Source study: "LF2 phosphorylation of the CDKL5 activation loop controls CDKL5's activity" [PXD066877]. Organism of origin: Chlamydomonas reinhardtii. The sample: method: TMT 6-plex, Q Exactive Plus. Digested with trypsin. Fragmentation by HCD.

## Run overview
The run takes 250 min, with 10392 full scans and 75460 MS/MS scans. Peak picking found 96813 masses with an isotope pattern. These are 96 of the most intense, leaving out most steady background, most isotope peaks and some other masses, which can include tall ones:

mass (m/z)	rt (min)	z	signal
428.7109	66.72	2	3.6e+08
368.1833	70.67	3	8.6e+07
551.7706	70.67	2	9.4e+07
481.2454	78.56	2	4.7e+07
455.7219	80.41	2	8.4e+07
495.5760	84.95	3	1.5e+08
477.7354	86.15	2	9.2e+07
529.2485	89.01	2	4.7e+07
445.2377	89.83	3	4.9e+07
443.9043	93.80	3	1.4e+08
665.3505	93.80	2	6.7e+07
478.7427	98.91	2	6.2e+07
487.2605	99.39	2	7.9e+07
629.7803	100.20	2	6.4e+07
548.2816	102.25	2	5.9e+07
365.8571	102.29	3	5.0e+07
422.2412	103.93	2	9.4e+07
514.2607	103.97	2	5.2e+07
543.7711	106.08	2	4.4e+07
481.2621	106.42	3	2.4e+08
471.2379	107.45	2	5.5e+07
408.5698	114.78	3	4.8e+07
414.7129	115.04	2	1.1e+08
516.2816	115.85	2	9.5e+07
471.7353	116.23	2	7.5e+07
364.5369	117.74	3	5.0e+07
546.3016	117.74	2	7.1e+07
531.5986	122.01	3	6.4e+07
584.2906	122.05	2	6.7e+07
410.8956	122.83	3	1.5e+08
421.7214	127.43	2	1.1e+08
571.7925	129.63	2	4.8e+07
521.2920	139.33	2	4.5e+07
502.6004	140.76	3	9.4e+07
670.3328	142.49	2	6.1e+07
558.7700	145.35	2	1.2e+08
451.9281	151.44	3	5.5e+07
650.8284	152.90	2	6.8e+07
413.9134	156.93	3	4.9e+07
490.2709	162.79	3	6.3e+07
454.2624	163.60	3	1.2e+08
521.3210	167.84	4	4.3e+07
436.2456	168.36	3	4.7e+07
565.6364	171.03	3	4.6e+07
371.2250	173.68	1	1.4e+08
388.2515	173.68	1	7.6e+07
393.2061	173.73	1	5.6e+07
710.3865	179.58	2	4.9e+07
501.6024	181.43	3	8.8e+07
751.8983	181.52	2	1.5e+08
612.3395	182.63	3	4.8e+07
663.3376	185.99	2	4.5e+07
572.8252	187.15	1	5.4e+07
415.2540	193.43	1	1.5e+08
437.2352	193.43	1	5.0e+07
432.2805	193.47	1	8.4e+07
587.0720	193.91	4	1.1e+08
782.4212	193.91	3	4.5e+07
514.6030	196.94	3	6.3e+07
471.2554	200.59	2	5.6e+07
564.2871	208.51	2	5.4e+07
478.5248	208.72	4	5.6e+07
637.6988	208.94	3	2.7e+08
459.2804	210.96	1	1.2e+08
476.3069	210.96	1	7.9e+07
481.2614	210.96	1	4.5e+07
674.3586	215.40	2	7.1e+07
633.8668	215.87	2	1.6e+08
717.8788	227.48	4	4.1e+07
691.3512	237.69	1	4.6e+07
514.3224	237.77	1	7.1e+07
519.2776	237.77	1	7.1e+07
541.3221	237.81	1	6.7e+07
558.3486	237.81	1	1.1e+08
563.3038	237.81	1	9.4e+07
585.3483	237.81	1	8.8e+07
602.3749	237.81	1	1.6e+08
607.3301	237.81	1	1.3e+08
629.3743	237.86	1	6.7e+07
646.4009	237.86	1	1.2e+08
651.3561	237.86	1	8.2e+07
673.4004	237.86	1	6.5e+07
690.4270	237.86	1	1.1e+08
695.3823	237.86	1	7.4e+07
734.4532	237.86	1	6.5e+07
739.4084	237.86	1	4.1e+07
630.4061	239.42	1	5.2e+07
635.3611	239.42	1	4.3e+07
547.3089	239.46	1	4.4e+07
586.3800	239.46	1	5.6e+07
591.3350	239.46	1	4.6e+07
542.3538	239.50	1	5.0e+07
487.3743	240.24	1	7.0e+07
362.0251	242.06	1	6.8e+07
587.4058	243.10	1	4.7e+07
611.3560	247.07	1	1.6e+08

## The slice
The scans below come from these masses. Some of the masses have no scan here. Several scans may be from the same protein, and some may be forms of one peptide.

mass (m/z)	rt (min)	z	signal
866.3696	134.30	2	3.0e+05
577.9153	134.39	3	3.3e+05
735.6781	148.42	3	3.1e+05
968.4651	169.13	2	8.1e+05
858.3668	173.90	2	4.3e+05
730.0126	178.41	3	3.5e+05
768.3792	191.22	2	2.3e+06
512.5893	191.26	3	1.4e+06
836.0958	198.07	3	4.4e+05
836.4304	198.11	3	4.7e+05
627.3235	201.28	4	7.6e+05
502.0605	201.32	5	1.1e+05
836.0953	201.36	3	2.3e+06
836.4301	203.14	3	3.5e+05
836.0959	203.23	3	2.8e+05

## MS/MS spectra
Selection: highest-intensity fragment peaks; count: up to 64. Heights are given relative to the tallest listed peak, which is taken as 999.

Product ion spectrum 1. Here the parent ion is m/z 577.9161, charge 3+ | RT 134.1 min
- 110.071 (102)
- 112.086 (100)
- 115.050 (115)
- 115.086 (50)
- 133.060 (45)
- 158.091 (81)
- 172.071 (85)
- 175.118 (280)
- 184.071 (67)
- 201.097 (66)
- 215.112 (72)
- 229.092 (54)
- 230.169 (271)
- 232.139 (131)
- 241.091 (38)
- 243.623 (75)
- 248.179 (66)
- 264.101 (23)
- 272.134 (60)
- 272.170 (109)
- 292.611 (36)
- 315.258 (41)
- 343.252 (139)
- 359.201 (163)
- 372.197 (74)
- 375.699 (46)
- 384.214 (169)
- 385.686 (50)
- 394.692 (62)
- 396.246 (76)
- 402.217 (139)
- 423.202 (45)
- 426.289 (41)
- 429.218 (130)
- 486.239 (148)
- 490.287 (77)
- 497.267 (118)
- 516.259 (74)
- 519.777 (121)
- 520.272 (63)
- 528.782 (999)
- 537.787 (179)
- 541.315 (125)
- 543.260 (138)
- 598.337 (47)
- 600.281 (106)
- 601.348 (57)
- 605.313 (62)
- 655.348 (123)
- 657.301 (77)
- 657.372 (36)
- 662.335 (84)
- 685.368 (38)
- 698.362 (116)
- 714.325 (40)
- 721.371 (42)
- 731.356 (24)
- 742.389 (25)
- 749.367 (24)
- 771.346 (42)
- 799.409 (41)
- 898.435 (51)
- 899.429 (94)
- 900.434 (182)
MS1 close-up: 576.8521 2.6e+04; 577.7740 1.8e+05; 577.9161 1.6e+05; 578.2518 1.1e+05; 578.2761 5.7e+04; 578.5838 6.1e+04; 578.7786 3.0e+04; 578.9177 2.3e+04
Proposed sequence: (+229.16)-LM(+15.99)DGSGGGGGGGGGGT(+79.97)GR (very high, 99%)
Annotation: 112.09 = immonium R-NH3, 158.09 = y1-NH3, 172.07 = int. GGG, 175.12 = y1, 215.11 = y2-NH3, 229.09 = int. GGGG, 230.17 = cleaved tag, 232.14 = y2, 243.62 = y6-H3PO4^2+, 264.10 = y5^2+, 272.13 = y7-H3PO4^2+, 292.61 = y6^2+, 315.26 = a1, 343.25 = b1, 372.20 = y4-H3PO4, 426.29 = b2-CH4SO, 429.22 = y5-H3PO4, 486.24 = y6-H3PO4, 490.29 = b2, 541.32 = b3-CH4SO, 543.26 = y7-H3PO4, 598.34 = b4-CH4SO, 600.28 = y8-H3PO4, 605.31 = b3, 657.30 = y9-H3PO4, 662.34 = b4, 685.37 = b5-CH4SO, 714.33 = y10-H3PO4, 721.37 = a5, 731.36 = b5-H2O, 742.39 = b6-CH4SO, 749.37 = b5, 771.35 = y11-H3PO4, 799.41 = b7-CH4SO

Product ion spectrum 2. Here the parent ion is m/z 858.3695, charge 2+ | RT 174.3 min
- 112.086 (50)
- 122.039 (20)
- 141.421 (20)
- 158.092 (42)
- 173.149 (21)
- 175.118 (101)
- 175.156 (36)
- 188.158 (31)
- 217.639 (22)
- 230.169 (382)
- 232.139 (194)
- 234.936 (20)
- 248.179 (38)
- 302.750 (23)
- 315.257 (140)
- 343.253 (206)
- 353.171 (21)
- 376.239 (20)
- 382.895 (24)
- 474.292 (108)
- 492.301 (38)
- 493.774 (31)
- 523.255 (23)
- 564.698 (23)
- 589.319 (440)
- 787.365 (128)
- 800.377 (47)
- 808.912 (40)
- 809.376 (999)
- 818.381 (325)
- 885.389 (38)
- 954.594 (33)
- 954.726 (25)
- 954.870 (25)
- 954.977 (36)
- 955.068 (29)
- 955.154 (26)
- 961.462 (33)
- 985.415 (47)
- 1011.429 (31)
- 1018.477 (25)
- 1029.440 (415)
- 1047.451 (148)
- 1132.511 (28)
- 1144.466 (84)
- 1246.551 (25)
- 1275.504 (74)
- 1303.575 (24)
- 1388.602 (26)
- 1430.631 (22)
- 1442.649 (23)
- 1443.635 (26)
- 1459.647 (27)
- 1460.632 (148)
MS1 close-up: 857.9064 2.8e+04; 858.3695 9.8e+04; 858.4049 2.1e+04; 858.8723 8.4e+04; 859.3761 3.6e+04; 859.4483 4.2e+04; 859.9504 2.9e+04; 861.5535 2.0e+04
Against scan 1, this peptide measures about 16.00 Da lighter. Shared peaks include scan 1's b1, y1 and y2. Moved by the same mass: that scan's b2 to 474.29, b3 to 589.32.
Proposed sequence: (+229.16)-LMDGSGGGGGGGGGGT(+79.97)GR (very high, 99%)
Annotation: 112.09 = immonium R-NH3, 158.09 = y1-NH3, 175.12 = y1, 230.17 = cleaved tag, 232.14 = y2, 315.26 = a1, 343.25 = b1, 474.29 = b2, 589.32 = b3, 809.38 = precursor-H3PO4^2+, 885.39 = y13-H3PO4, 961.46 = b9, 1018.48 = b10, 1029.44 = y15-H3PO4, 1132.51 = b12, 1144.47 = y16-H3PO4, 1246.55 = b14, 1275.50 = y17-H3PO4, 1303.58 = b15, 1443.64 = b17-H3PO4

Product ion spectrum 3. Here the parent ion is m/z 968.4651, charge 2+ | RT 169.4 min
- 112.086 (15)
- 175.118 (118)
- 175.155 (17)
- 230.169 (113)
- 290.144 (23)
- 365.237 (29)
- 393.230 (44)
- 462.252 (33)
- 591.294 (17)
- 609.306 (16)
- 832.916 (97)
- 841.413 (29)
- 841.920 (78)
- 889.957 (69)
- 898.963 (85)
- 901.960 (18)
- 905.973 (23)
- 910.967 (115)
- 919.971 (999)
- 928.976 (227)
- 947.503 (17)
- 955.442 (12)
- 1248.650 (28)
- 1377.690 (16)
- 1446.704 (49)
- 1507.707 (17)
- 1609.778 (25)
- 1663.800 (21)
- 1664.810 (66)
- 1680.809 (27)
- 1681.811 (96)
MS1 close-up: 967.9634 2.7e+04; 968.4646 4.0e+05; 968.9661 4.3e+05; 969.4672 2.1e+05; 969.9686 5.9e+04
Proposed sequence: (+229.16)-YSES(+79.97)GGVGGGK(+229.16)EDR (moderate, 75%) / (+229.16)-YS(+79.97)ESGGVGGGK(+229.16)EDR (very low, 15%)
Same sequence; the site is what is uncertain.
Annotation for the first candidate: 112.09 = immonium R-NH3, 175.12 = y1, 230.17 = cleaved tag, 290.14 = y2, 365.24 = a1, 393.23 = b1, 462.25 = b2-H2O, 591.29 = b3-H2O, 609.31 = b3, 947.50 = y7

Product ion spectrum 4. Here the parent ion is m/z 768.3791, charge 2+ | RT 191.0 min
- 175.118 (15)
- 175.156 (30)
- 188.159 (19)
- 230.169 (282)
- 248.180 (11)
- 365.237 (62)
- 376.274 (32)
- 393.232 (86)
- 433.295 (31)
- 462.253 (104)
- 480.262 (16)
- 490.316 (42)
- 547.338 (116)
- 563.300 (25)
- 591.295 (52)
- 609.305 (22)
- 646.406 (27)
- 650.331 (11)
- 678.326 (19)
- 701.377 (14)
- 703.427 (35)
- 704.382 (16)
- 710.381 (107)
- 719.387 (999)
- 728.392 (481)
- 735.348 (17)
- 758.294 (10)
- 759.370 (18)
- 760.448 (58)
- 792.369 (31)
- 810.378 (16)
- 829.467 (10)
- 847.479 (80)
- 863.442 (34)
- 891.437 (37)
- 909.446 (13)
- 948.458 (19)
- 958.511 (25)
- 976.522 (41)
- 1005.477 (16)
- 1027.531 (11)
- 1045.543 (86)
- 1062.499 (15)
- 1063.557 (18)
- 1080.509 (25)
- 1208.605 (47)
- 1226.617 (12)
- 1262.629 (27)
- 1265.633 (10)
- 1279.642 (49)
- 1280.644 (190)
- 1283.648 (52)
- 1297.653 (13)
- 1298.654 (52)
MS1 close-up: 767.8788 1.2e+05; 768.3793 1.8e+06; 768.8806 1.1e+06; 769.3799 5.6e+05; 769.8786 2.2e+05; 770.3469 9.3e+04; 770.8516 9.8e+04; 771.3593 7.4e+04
Proposed sequence: (+229.16)-YS(+79.97)ESGGVGGGK(+229.16) (high, 95%) / (+229.16)-YSES(+79.97)GGVGGGK(+229.16) (very low, 5%)
Same sequence; the site is what is uncertain.
Annotation for the first candidate: 230.17 = cleaved tag, 365.24 = a1, 376.27 = y1, 393.23 = b1, 433.30 = y2, 462.25 = b2-H3PO4, 490.32 = y3, 547.34 = y4, 591.30 = b3-H3PO4, 646.41 = y5, 678.33 = b4-H3PO4, 703.43 = y6, 719.39 = precursor-H3PO4^2+, 735.35 = b5-H3PO4, 758.29 = b4-H2O, 759.37 = precursor-H2O^2+, 760.45 = y7, 792.37 = b6-H3PO4, 829.47 = y8-H2O, 847.48 = y8, 891.44 = b7-H3PO4, 948.46 = b8-H3PO4, 958.51 = y9-H2O, 976.52 = y9, 1005.48 = b9-H3PO4, 1045.54 = y10-H3PO4, 1062.50 = b10-H3PO4

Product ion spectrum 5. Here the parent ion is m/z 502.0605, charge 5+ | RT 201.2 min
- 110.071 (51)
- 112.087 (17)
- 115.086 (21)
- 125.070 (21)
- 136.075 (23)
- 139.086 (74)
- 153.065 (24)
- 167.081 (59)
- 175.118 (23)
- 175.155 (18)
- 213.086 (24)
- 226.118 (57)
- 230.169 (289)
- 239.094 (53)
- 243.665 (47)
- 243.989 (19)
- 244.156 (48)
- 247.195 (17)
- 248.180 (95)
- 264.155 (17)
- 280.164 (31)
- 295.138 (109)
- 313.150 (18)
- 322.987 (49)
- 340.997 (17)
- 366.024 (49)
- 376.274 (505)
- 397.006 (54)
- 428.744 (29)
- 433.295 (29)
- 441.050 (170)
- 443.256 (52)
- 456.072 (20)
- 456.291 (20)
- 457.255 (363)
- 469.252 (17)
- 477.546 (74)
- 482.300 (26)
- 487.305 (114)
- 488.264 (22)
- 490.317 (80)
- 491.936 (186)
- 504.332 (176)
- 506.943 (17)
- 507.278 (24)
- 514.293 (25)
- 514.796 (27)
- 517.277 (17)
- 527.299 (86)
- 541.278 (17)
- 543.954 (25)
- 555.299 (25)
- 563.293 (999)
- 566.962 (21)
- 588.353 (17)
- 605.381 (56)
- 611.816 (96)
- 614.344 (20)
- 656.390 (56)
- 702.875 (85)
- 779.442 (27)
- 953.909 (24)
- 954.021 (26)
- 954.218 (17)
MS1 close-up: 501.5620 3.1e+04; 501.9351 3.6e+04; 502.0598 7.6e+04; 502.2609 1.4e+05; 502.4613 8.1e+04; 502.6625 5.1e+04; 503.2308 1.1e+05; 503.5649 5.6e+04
Proposed sequence: (+229.16)-SSARPGAGPDPLS(+79.97)PQSSTQK(+229.16) (high, 90%)
Annotation: 112.09 = immonium R-NH3, 213.09 = int. PD, 226.12 = int. PQ, 230.17 = cleaved tag, 244.16 = y2-NH3^2+, 295.14 = int. PQS-H2O, 313.15 = int. PQS, 376.27 = y1, 428.74 = b7^2+, 457.26 = b8^2+, 487.31 = y2-NH3, 504.33 = y2, 563.29 = b10^2+, 588.35 = y3-NH3, 605.38 = y3, 611.82 = b11^2+, 614.34 = b4-NH3, 702.88 = b13-H3PO4^2+, 779.44 = y5

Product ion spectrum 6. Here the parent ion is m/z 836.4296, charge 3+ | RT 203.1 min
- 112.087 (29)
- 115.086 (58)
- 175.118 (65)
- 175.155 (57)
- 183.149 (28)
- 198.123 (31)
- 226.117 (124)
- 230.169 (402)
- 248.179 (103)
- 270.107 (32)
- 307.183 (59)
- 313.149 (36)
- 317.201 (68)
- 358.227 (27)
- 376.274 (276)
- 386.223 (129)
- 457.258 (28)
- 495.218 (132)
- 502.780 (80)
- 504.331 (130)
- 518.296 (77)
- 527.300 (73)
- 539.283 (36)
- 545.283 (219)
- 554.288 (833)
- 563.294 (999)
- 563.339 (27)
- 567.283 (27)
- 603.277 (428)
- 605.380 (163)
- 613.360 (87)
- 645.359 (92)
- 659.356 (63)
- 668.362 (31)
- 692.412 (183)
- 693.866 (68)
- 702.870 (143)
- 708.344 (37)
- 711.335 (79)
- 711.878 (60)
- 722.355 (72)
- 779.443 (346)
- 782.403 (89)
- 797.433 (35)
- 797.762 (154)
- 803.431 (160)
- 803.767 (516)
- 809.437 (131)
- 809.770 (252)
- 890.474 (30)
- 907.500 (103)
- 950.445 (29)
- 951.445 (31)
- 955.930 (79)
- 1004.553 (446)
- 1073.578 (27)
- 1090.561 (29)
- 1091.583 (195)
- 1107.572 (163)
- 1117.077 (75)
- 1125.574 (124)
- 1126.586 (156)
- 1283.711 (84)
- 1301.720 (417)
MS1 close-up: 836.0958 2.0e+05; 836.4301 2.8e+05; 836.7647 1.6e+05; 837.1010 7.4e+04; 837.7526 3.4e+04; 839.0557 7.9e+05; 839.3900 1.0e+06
Proposed sequence: (+229.16)-SS(+79.97)ARPGAGPDPLSPQSSTQK(+229.16) picked at isotope +1 (high, 95%)
Annotation: 112.09 = immonium R-NH3, 198.12 = int. PQ-CO, 226.12 = int. PQ, 230.17 = cleaved tag, 270.11 = int. GPD, 307.18 = b4-H3PO4^2+, 313.15 = int. SPQ, 317.20 = b1, 376.27 = y1, 386.22 = b2-H3PO4, 457.26 = b3-H3PO4, 495.22 = int. PGAGPD, 502.78 = y7^2+, 504.33 = y2, 554.29 = b10-H3PO4^2+, 603.28 = b10^2+, 605.38 = y3, 613.36 = b4-H3PO4, 659.36 = b12-H3PO4^2+, 692.41 = y4, 702.87 = b13-H3PO4^2+, 708.34 = b12^2+, 711.34 = b4, 779.44 = y5, 803.43 = precursor-H3PO4^3+, 803.77 = precursor-H3PO4^3+ 13C, 890.47 = y6-NH3, 907.50 = y6, 951.45 = b17^2+, 1004.55 = y7, 1073.58 = y8-H2O, 1091.58 = y8, 1107.57 = b10-H3PO4, 1283.71 = y10-H2O, 1301.72 = y10

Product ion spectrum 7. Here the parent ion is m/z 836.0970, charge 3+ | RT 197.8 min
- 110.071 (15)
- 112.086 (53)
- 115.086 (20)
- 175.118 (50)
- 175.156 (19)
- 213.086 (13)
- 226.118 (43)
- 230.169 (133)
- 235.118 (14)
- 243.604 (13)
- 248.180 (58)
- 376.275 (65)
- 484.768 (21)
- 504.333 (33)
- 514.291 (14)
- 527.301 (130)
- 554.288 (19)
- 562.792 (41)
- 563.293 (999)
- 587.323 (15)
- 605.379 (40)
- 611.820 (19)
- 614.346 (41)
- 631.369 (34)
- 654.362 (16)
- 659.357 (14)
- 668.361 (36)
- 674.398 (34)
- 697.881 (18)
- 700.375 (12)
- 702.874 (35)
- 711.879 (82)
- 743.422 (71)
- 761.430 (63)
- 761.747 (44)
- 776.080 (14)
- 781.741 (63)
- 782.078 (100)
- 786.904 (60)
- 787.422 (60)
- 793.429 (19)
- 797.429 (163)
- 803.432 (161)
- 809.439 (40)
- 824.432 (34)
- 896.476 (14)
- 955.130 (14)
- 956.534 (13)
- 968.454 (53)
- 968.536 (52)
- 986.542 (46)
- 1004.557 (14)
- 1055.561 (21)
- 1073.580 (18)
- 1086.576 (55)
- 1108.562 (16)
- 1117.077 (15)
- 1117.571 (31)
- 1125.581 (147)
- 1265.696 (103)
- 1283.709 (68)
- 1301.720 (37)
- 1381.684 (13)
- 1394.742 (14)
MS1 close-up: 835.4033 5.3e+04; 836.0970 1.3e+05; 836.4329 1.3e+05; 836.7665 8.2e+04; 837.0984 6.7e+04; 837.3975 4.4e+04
The same neutral mass as scan 5, at another charge, but 3 min earlier. A modification may sit on another residue here, which would move the fragments between the two sites. Shared peaks include scan 5's b10^2+, b11^2+, y1, y2 and y3.
Proposed sequence: (+229.16)-SSARPGAGPDPLSPQSS(+79.97)TQK(+229.16) (moderate, 65%) / (+229.16)-SSARPGAGPDPLSPQS(+79.97)STQK(+229.16) (very low, 30%)
Same sequence; the site is what is uncertain.
Annotation for the first candidate: 112.09 = immonium R-NH3, 213.09 = int. PD, 226.12 = int. PQ, 230.17 = cleaved tag, 376.28 = y1, 504.33 = y2, 554.29 = b10-H2O^2+, 563.29 = b10^2+, 605.38 = y3, 611.82 = b11^2+, 614.35 = b4-NH3, 631.37 = b4, 659.36 = b12-H2O^2+, 668.36 = b12^2+, 674.40 = y4-H3PO4, 702.87 = b13-H2O^2+, 711.88 = b13^2+, 761.43 = y5-H3PO4, 803.43 = precursor-H3PO4^3+, 824.43 = b15^2+, 896.48 = b8-NH3, 986.54 = y7-H3PO4, 1073.58 = y8-H3PO4, 1108.56 = b10-NH3, 1125.58 = b10, 1283.71 = y10-H3PO4, 1381.68 = y10

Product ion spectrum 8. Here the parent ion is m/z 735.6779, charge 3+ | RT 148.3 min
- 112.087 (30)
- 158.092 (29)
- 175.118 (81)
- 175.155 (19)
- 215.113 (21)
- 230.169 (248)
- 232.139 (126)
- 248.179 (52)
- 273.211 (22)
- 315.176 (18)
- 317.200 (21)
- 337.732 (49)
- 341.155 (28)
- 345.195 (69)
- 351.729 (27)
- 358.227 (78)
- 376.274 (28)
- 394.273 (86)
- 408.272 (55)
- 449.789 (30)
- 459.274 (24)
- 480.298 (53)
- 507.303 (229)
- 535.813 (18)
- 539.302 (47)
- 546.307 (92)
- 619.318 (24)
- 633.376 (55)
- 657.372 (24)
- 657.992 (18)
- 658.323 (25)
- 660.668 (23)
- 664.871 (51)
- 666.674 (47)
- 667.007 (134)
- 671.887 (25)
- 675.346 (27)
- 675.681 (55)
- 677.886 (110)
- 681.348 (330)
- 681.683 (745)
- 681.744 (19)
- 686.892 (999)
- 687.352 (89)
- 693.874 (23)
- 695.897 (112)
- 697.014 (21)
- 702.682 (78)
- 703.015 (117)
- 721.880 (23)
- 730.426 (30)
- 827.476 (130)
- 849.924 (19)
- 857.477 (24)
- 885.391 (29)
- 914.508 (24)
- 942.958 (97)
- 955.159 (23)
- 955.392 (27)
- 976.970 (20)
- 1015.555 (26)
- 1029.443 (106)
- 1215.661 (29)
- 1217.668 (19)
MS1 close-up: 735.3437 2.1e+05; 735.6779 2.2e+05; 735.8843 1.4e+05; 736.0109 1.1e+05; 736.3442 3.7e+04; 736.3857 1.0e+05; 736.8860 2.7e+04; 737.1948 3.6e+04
Proposed sequence: (+229.16)-DK(+229.16)LM(+15.99)DGSGGGGGGGGGGT(+79.97)GR picked at isotope +1 (moderate, 65%) / (+229.16)-DK(+229.16)LM(+15.99)DGS(+79.97)GGGGGGGGGGTGR picked at isotope +1 (very low, 25%)
Same sequence; the site is what is uncertain.
Annotation for the first candidate: 112.09 = immonium R-NH3, 158.09 = y1-NH3, 175.12 = y1, 215.11 = y2-NH3, 230.17 = cleaved tag, 232.14 = y2, 315.18 = y3-H3PO4, 317.20 = a1, 345.20 = b1, 351.73 = b2^2+, 408.27 = b3^2+, 539.30 = b5^2+, 702.68 = precursor-H3PO4^3+, 703.02 = precursor-H3PO4^3+ 13C, 885.39 = y13-H3PO4, 1029.44 = y15-H3PO4

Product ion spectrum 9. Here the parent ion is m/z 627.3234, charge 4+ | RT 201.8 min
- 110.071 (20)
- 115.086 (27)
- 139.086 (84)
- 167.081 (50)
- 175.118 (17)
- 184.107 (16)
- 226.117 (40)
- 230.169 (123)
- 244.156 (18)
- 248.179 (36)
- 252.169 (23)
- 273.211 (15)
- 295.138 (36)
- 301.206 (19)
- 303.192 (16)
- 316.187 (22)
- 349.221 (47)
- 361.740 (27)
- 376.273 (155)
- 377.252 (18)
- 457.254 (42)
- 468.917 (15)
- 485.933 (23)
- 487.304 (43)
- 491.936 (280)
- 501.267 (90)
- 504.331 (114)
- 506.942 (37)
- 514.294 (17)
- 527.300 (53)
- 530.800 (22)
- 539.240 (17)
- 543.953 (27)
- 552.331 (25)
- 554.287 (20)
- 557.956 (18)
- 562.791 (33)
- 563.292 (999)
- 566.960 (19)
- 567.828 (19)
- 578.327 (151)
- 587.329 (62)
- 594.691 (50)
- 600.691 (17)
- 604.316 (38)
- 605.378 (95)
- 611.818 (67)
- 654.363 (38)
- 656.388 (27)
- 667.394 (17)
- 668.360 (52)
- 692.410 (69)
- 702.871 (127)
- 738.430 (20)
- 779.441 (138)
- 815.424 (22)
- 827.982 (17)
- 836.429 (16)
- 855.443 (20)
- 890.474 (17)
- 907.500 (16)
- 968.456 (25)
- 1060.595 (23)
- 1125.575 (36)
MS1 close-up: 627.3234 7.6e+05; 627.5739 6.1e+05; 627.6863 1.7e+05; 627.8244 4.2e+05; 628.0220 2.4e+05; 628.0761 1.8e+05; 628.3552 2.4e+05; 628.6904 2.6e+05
The same neutral mass as scan 5, in a different charge state. Recurring here: that scan's b8^2+, b10^2+, b11^2+, y1, y2, y3 and y5.
Proposed sequence: (+229.16)-SSARPGAGPDPLS(+79.97)PQSSTQK(+229.16) (very high, 99%)
Annotation: 226.12 = int. PQ, 230.17 = cleaved tag, 244.16 = y2-NH3^2+, 303.19 = y3^2+, 316.19 = b4^2+, 376.27 = y1, 457.25 = b8^2+, 487.30 = y2-NH3, 504.33 = y2, 554.29 = b10-H2O^2+, 563.29 = b10^2+, 605.38 = y3, 611.82 = b11^2+, 668.36 = b12^2+, 692.41 = y4, 702.87 = b13-H3PO4^2+, 779.44 = y5, 815.42 = b15-H3PO4^2+, 890.47 = y6-NH3, 907.50 = y6, 1125.58 = b10

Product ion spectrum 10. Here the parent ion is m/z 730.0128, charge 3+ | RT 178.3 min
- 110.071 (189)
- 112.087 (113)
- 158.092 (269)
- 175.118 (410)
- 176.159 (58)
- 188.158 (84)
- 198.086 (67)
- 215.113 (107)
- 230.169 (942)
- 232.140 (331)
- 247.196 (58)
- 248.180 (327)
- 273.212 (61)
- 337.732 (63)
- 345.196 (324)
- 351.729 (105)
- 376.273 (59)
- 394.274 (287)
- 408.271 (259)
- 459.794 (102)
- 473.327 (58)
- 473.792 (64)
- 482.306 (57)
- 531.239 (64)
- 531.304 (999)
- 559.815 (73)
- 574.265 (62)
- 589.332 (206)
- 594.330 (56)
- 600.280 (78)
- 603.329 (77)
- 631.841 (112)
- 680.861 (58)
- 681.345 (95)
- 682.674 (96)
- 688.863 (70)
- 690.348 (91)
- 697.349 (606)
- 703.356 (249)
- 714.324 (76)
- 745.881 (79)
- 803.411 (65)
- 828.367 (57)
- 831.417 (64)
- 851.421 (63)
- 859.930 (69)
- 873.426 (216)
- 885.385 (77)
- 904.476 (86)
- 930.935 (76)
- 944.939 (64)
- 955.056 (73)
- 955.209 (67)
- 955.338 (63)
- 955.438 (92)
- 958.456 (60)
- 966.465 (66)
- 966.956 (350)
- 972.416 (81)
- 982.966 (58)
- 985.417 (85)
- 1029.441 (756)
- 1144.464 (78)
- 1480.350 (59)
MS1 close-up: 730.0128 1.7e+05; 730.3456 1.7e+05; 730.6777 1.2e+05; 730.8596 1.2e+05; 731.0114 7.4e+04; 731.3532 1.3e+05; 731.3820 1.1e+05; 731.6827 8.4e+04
Proposed sequence: (+229.16)-DK(+229.16)LMDGSGGGGGGGGGGT(+79.97)GR (very high, 99%)
Annotation: 112.09 = immonium R-NH3, 158.09 = y1-NH3, 175.12 = y1, 215.11 = y2-NH3, 230.17 = cleaved tag, 232.14 = y2, 345.20 = b1, 351.73 = b2^2+, 408.27 = b3^2+, 473.79 = b4^2+, 531.30 = b5^2+, 559.82 = b6^2+, 594.33 = b7-H2O^2+, 600.28 = y8-H3PO4, 603.33 = b7^2+, 631.84 = b8^2+, 688.86 = b10^2+, 697.35 = precursor-H3PO4^3+, 714.32 = y10-H3PO4, 745.88 = b12^2+, 828.37 = y12-H3PO4, 831.42 = b15^2+, 851.42 = b16-NH3^2+, 859.93 = b16^2+, 873.43 = y19-H3PO4^2+, 885.39 = y13-H3PO4, 972.42 = y14-H3PO4, 1029.44 = y15-H3PO4, 1144.46 = y16-H3PO4

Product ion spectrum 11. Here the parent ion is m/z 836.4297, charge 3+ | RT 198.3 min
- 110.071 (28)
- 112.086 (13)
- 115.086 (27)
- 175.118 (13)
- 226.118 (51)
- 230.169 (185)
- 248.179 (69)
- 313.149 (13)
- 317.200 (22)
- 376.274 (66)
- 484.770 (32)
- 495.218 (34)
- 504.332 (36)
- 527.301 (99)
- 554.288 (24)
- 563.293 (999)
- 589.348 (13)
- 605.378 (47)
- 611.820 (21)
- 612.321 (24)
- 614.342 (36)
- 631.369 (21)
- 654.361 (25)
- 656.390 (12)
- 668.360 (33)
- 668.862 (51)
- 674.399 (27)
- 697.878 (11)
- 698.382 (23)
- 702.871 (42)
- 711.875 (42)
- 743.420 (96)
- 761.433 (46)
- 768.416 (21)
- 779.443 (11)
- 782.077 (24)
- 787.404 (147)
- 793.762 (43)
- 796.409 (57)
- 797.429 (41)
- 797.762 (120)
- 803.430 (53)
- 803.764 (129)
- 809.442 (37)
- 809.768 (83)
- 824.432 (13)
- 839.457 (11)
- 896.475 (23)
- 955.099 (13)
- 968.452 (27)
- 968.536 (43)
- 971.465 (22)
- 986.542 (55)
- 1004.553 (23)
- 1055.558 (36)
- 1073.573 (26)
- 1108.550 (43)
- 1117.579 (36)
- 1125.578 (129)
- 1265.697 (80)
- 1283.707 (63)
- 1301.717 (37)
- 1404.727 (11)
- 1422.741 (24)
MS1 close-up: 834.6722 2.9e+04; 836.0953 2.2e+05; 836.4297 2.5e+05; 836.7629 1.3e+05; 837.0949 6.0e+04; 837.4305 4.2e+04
Proposed sequence: (+229.16)-SSARPGAGPDPLSPQSS(+79.97)TQK(+229.16) picked at isotope +1 (low, 55%) / (+229.16)-SSARPGAGPDPLS(+79.97)PQSSTQK(+229.16) picked at isotope +1 (very low, 25%) / (+229.16)-SSARPGAGPDPLSPQS(+79.97)STQK(+229.16) picked at isotope +1 (very low, 20%)
Same sequence; the site is what is uncertain.
Annotation for the first candidate: 112.09 = immonium R-NH3, 226.12 = int. PQ, 230.17 = cleaved tag, 313.15 = int. SPQ, 317.20 = b1, 376.27 = y1, 495.22 = int. PGAGPD, 504.33 = y2, 554.29 = b10-H2O^2+, 563.29 = b10^2+, 605.38 = y3, 611.82 = b11^2+, 612.32 = b11^2+ 13C, 614.34 = b4-NH3, 631.37 = b4, 668.36 = b12^2+, 668.86 = b12^2+ 13C, 674.40 = y4-H3PO4, 702.87 = b13-H2O^2+, 711.88 = b13^2+, 761.43 = y5-H3PO4, 768.42 = b6-NH3, 803.43 = precursor-H3PO4^3+, 803.76 = precursor-H3PO4^3+ 13C, 824.43 = b15^2+, 839.46 = b7-NH3, 896.48 = b8-NH3, 986.54 = y7-H3PO4, 1073.57 = y8-H3PO4, 1108.55 = b10-NH3, 1125.58 = b10, 1283.71 = y10-H3PO4, 1404.73 = b13-H2O, 1422.74 = b13

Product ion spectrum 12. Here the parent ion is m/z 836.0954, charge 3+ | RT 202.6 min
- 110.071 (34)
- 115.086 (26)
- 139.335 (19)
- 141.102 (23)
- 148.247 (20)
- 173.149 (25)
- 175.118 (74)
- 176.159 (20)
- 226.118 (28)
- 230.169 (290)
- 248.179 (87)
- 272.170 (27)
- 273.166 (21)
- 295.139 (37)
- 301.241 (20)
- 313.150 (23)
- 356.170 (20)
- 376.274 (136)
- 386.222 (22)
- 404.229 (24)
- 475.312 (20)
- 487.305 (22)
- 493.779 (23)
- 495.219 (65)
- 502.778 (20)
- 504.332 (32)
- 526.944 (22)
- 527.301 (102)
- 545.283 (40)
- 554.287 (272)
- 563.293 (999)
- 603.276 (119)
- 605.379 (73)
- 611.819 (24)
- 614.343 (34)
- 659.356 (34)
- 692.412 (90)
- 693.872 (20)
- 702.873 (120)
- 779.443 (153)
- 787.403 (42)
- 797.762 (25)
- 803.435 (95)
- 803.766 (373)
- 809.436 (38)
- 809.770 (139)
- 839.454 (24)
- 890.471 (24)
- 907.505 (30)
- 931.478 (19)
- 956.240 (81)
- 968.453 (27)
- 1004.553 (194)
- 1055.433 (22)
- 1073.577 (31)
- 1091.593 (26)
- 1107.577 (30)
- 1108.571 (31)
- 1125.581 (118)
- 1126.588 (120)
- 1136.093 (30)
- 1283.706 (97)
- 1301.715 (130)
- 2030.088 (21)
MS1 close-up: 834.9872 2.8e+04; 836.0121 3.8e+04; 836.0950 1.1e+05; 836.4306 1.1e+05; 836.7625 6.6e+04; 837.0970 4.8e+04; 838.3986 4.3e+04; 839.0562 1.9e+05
The same neutral mass as scan 9, in a different charge state. Recurring here: that scan's b10^2+, b11^2+, y1, y2, y3, y4, y5 and y6.
Proposed sequence: (+229.16)-SSARPGAGPDPLS(+79.97)PQSSTQK(+229.16) (very high, 99%)
Annotation: 226.12 = int. PQ, 230.17 = cleaved tag, 295.14 = int. PQS-H2O, 313.15 = int. PQS, 376.27 = y1, 386.22 = b2-H2O, 404.23 = b2, 487.31 = y2-NH3, 493.78 = y7-H2O^2+, 495.22 = int. PGAGPD, 502.78 = y7^2+, 504.33 = y2, 554.29 = b10-H2O^2+, 563.29 = b10^2+, 605.38 = y3, 611.82 = b11^2+, 614.34 = b4-NH3, 659.36 = b12-H2O^2+, 692.41 = y4, 702.87 = b13-H3PO4^2+, 779.44 = y5, 803.44 = precursor-H3PO4^3+, 839.45 = b7-NH3, 890.47 = y6-NH3, 907.51 = y6, 1004.55 = y7, 1073.58 = y8-H3PO4, 1107.58 = b10-H2O, 1108.57 = b10-H2O 13C, 1125.58 = b10, 1126.59 = b10 13C, 1283.71 = y10-H3PO4

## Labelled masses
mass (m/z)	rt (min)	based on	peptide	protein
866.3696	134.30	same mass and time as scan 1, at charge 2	(+229.16)-LM(+15.99)DGSGGGGGGGGGGT(+79.97)GR	Uncharacterized protein (A8IFZ1)
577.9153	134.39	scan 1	(+229.16)-LM(+15.99)DGSGGGGGGGGGGT(+79.97)GR	Uncharacterized protein (A8IFZ1)
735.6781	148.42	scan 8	(+229.16)-DK(+229.16)LM(+15.99)DGSGGGGGGGGGGT(+79.97)GR picked at isotope +1 (site uncertain)	Uncharacterized protein (A8IFZ1)
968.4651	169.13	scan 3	(+229.16)-YSES(+79.97)GGVGGGK(+229.16)EDR (site uncertain)	Uncharacterized protein (A8IFZ1)
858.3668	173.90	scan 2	(+229.16)-LMDGSGGGGGGGGGGT(+79.97)GR	Uncharacterized protein (A8IFZ1)
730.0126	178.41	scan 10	(+229.16)-DK(+229.16)LMDGSGGGGGGGGGGT(+79.97)GR	Uncharacterized protein (A8IFZ1)
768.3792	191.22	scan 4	(+229.16)-YS(+79.97)ESGGVGGGK(+229.16) (site uncertain)	Uncharacterized protein (A8IFZ1)
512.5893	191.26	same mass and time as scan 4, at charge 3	(+229.16)-YS(+79.97)ESGGVGGGK(+229.16) (site uncertain)	Uncharacterized protein (A8IFZ1)
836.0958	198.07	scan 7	(+229.16)-SSARPGAGPDPLSPQSS(+79.97)TQK(+229.16) (site uncertain)	Uncharacterized protein (A8IFZ1)
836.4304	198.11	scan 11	(+229.16)-SSARPGAGPDPLSPQSS(+79.97)TQK(+229.16) picked at isotope +1 (site uncertain)	Uncharacterized protein (A8IFZ1)
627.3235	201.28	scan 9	(+229.16)-SSARPGAGPDPLS(+79.97)PQSSTQK(+229.16)	Uncharacterized protein (A8IFZ1)
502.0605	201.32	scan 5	(+229.16)-SSARPGAGPDPLS(+79.97)PQSSTQK(+229.16)	Uncharacterized protein (A8IFZ1)
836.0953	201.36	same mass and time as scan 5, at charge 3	(+229.16)-SSARPGAGPDPLS(+79.97)PQSSTQK(+229.16)	Uncharacterized protein (A8IFZ1)
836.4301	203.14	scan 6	(+229.16)-SS(+79.97)ARPGAGPDPLSPQSSTQK(+229.16) picked at isotope +1	Uncharacterized protein (A8IFZ1)
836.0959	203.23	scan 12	(+229.16)-SSARPGAGPDPLS(+79.97)PQSSTQK(+229.16)	Uncharacterized protein (A8IFZ1)

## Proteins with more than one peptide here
- Scans 1, 2, 3, 4, 5, 6, 7, 8, 9, 10, 11 and 12: 5 peptides of Uncharacterized protein (CHLRE_03g161550v5, A8IFZ1). These scans cover residues 827-840, 925-944 and 1006-1025 of its 1122 residues.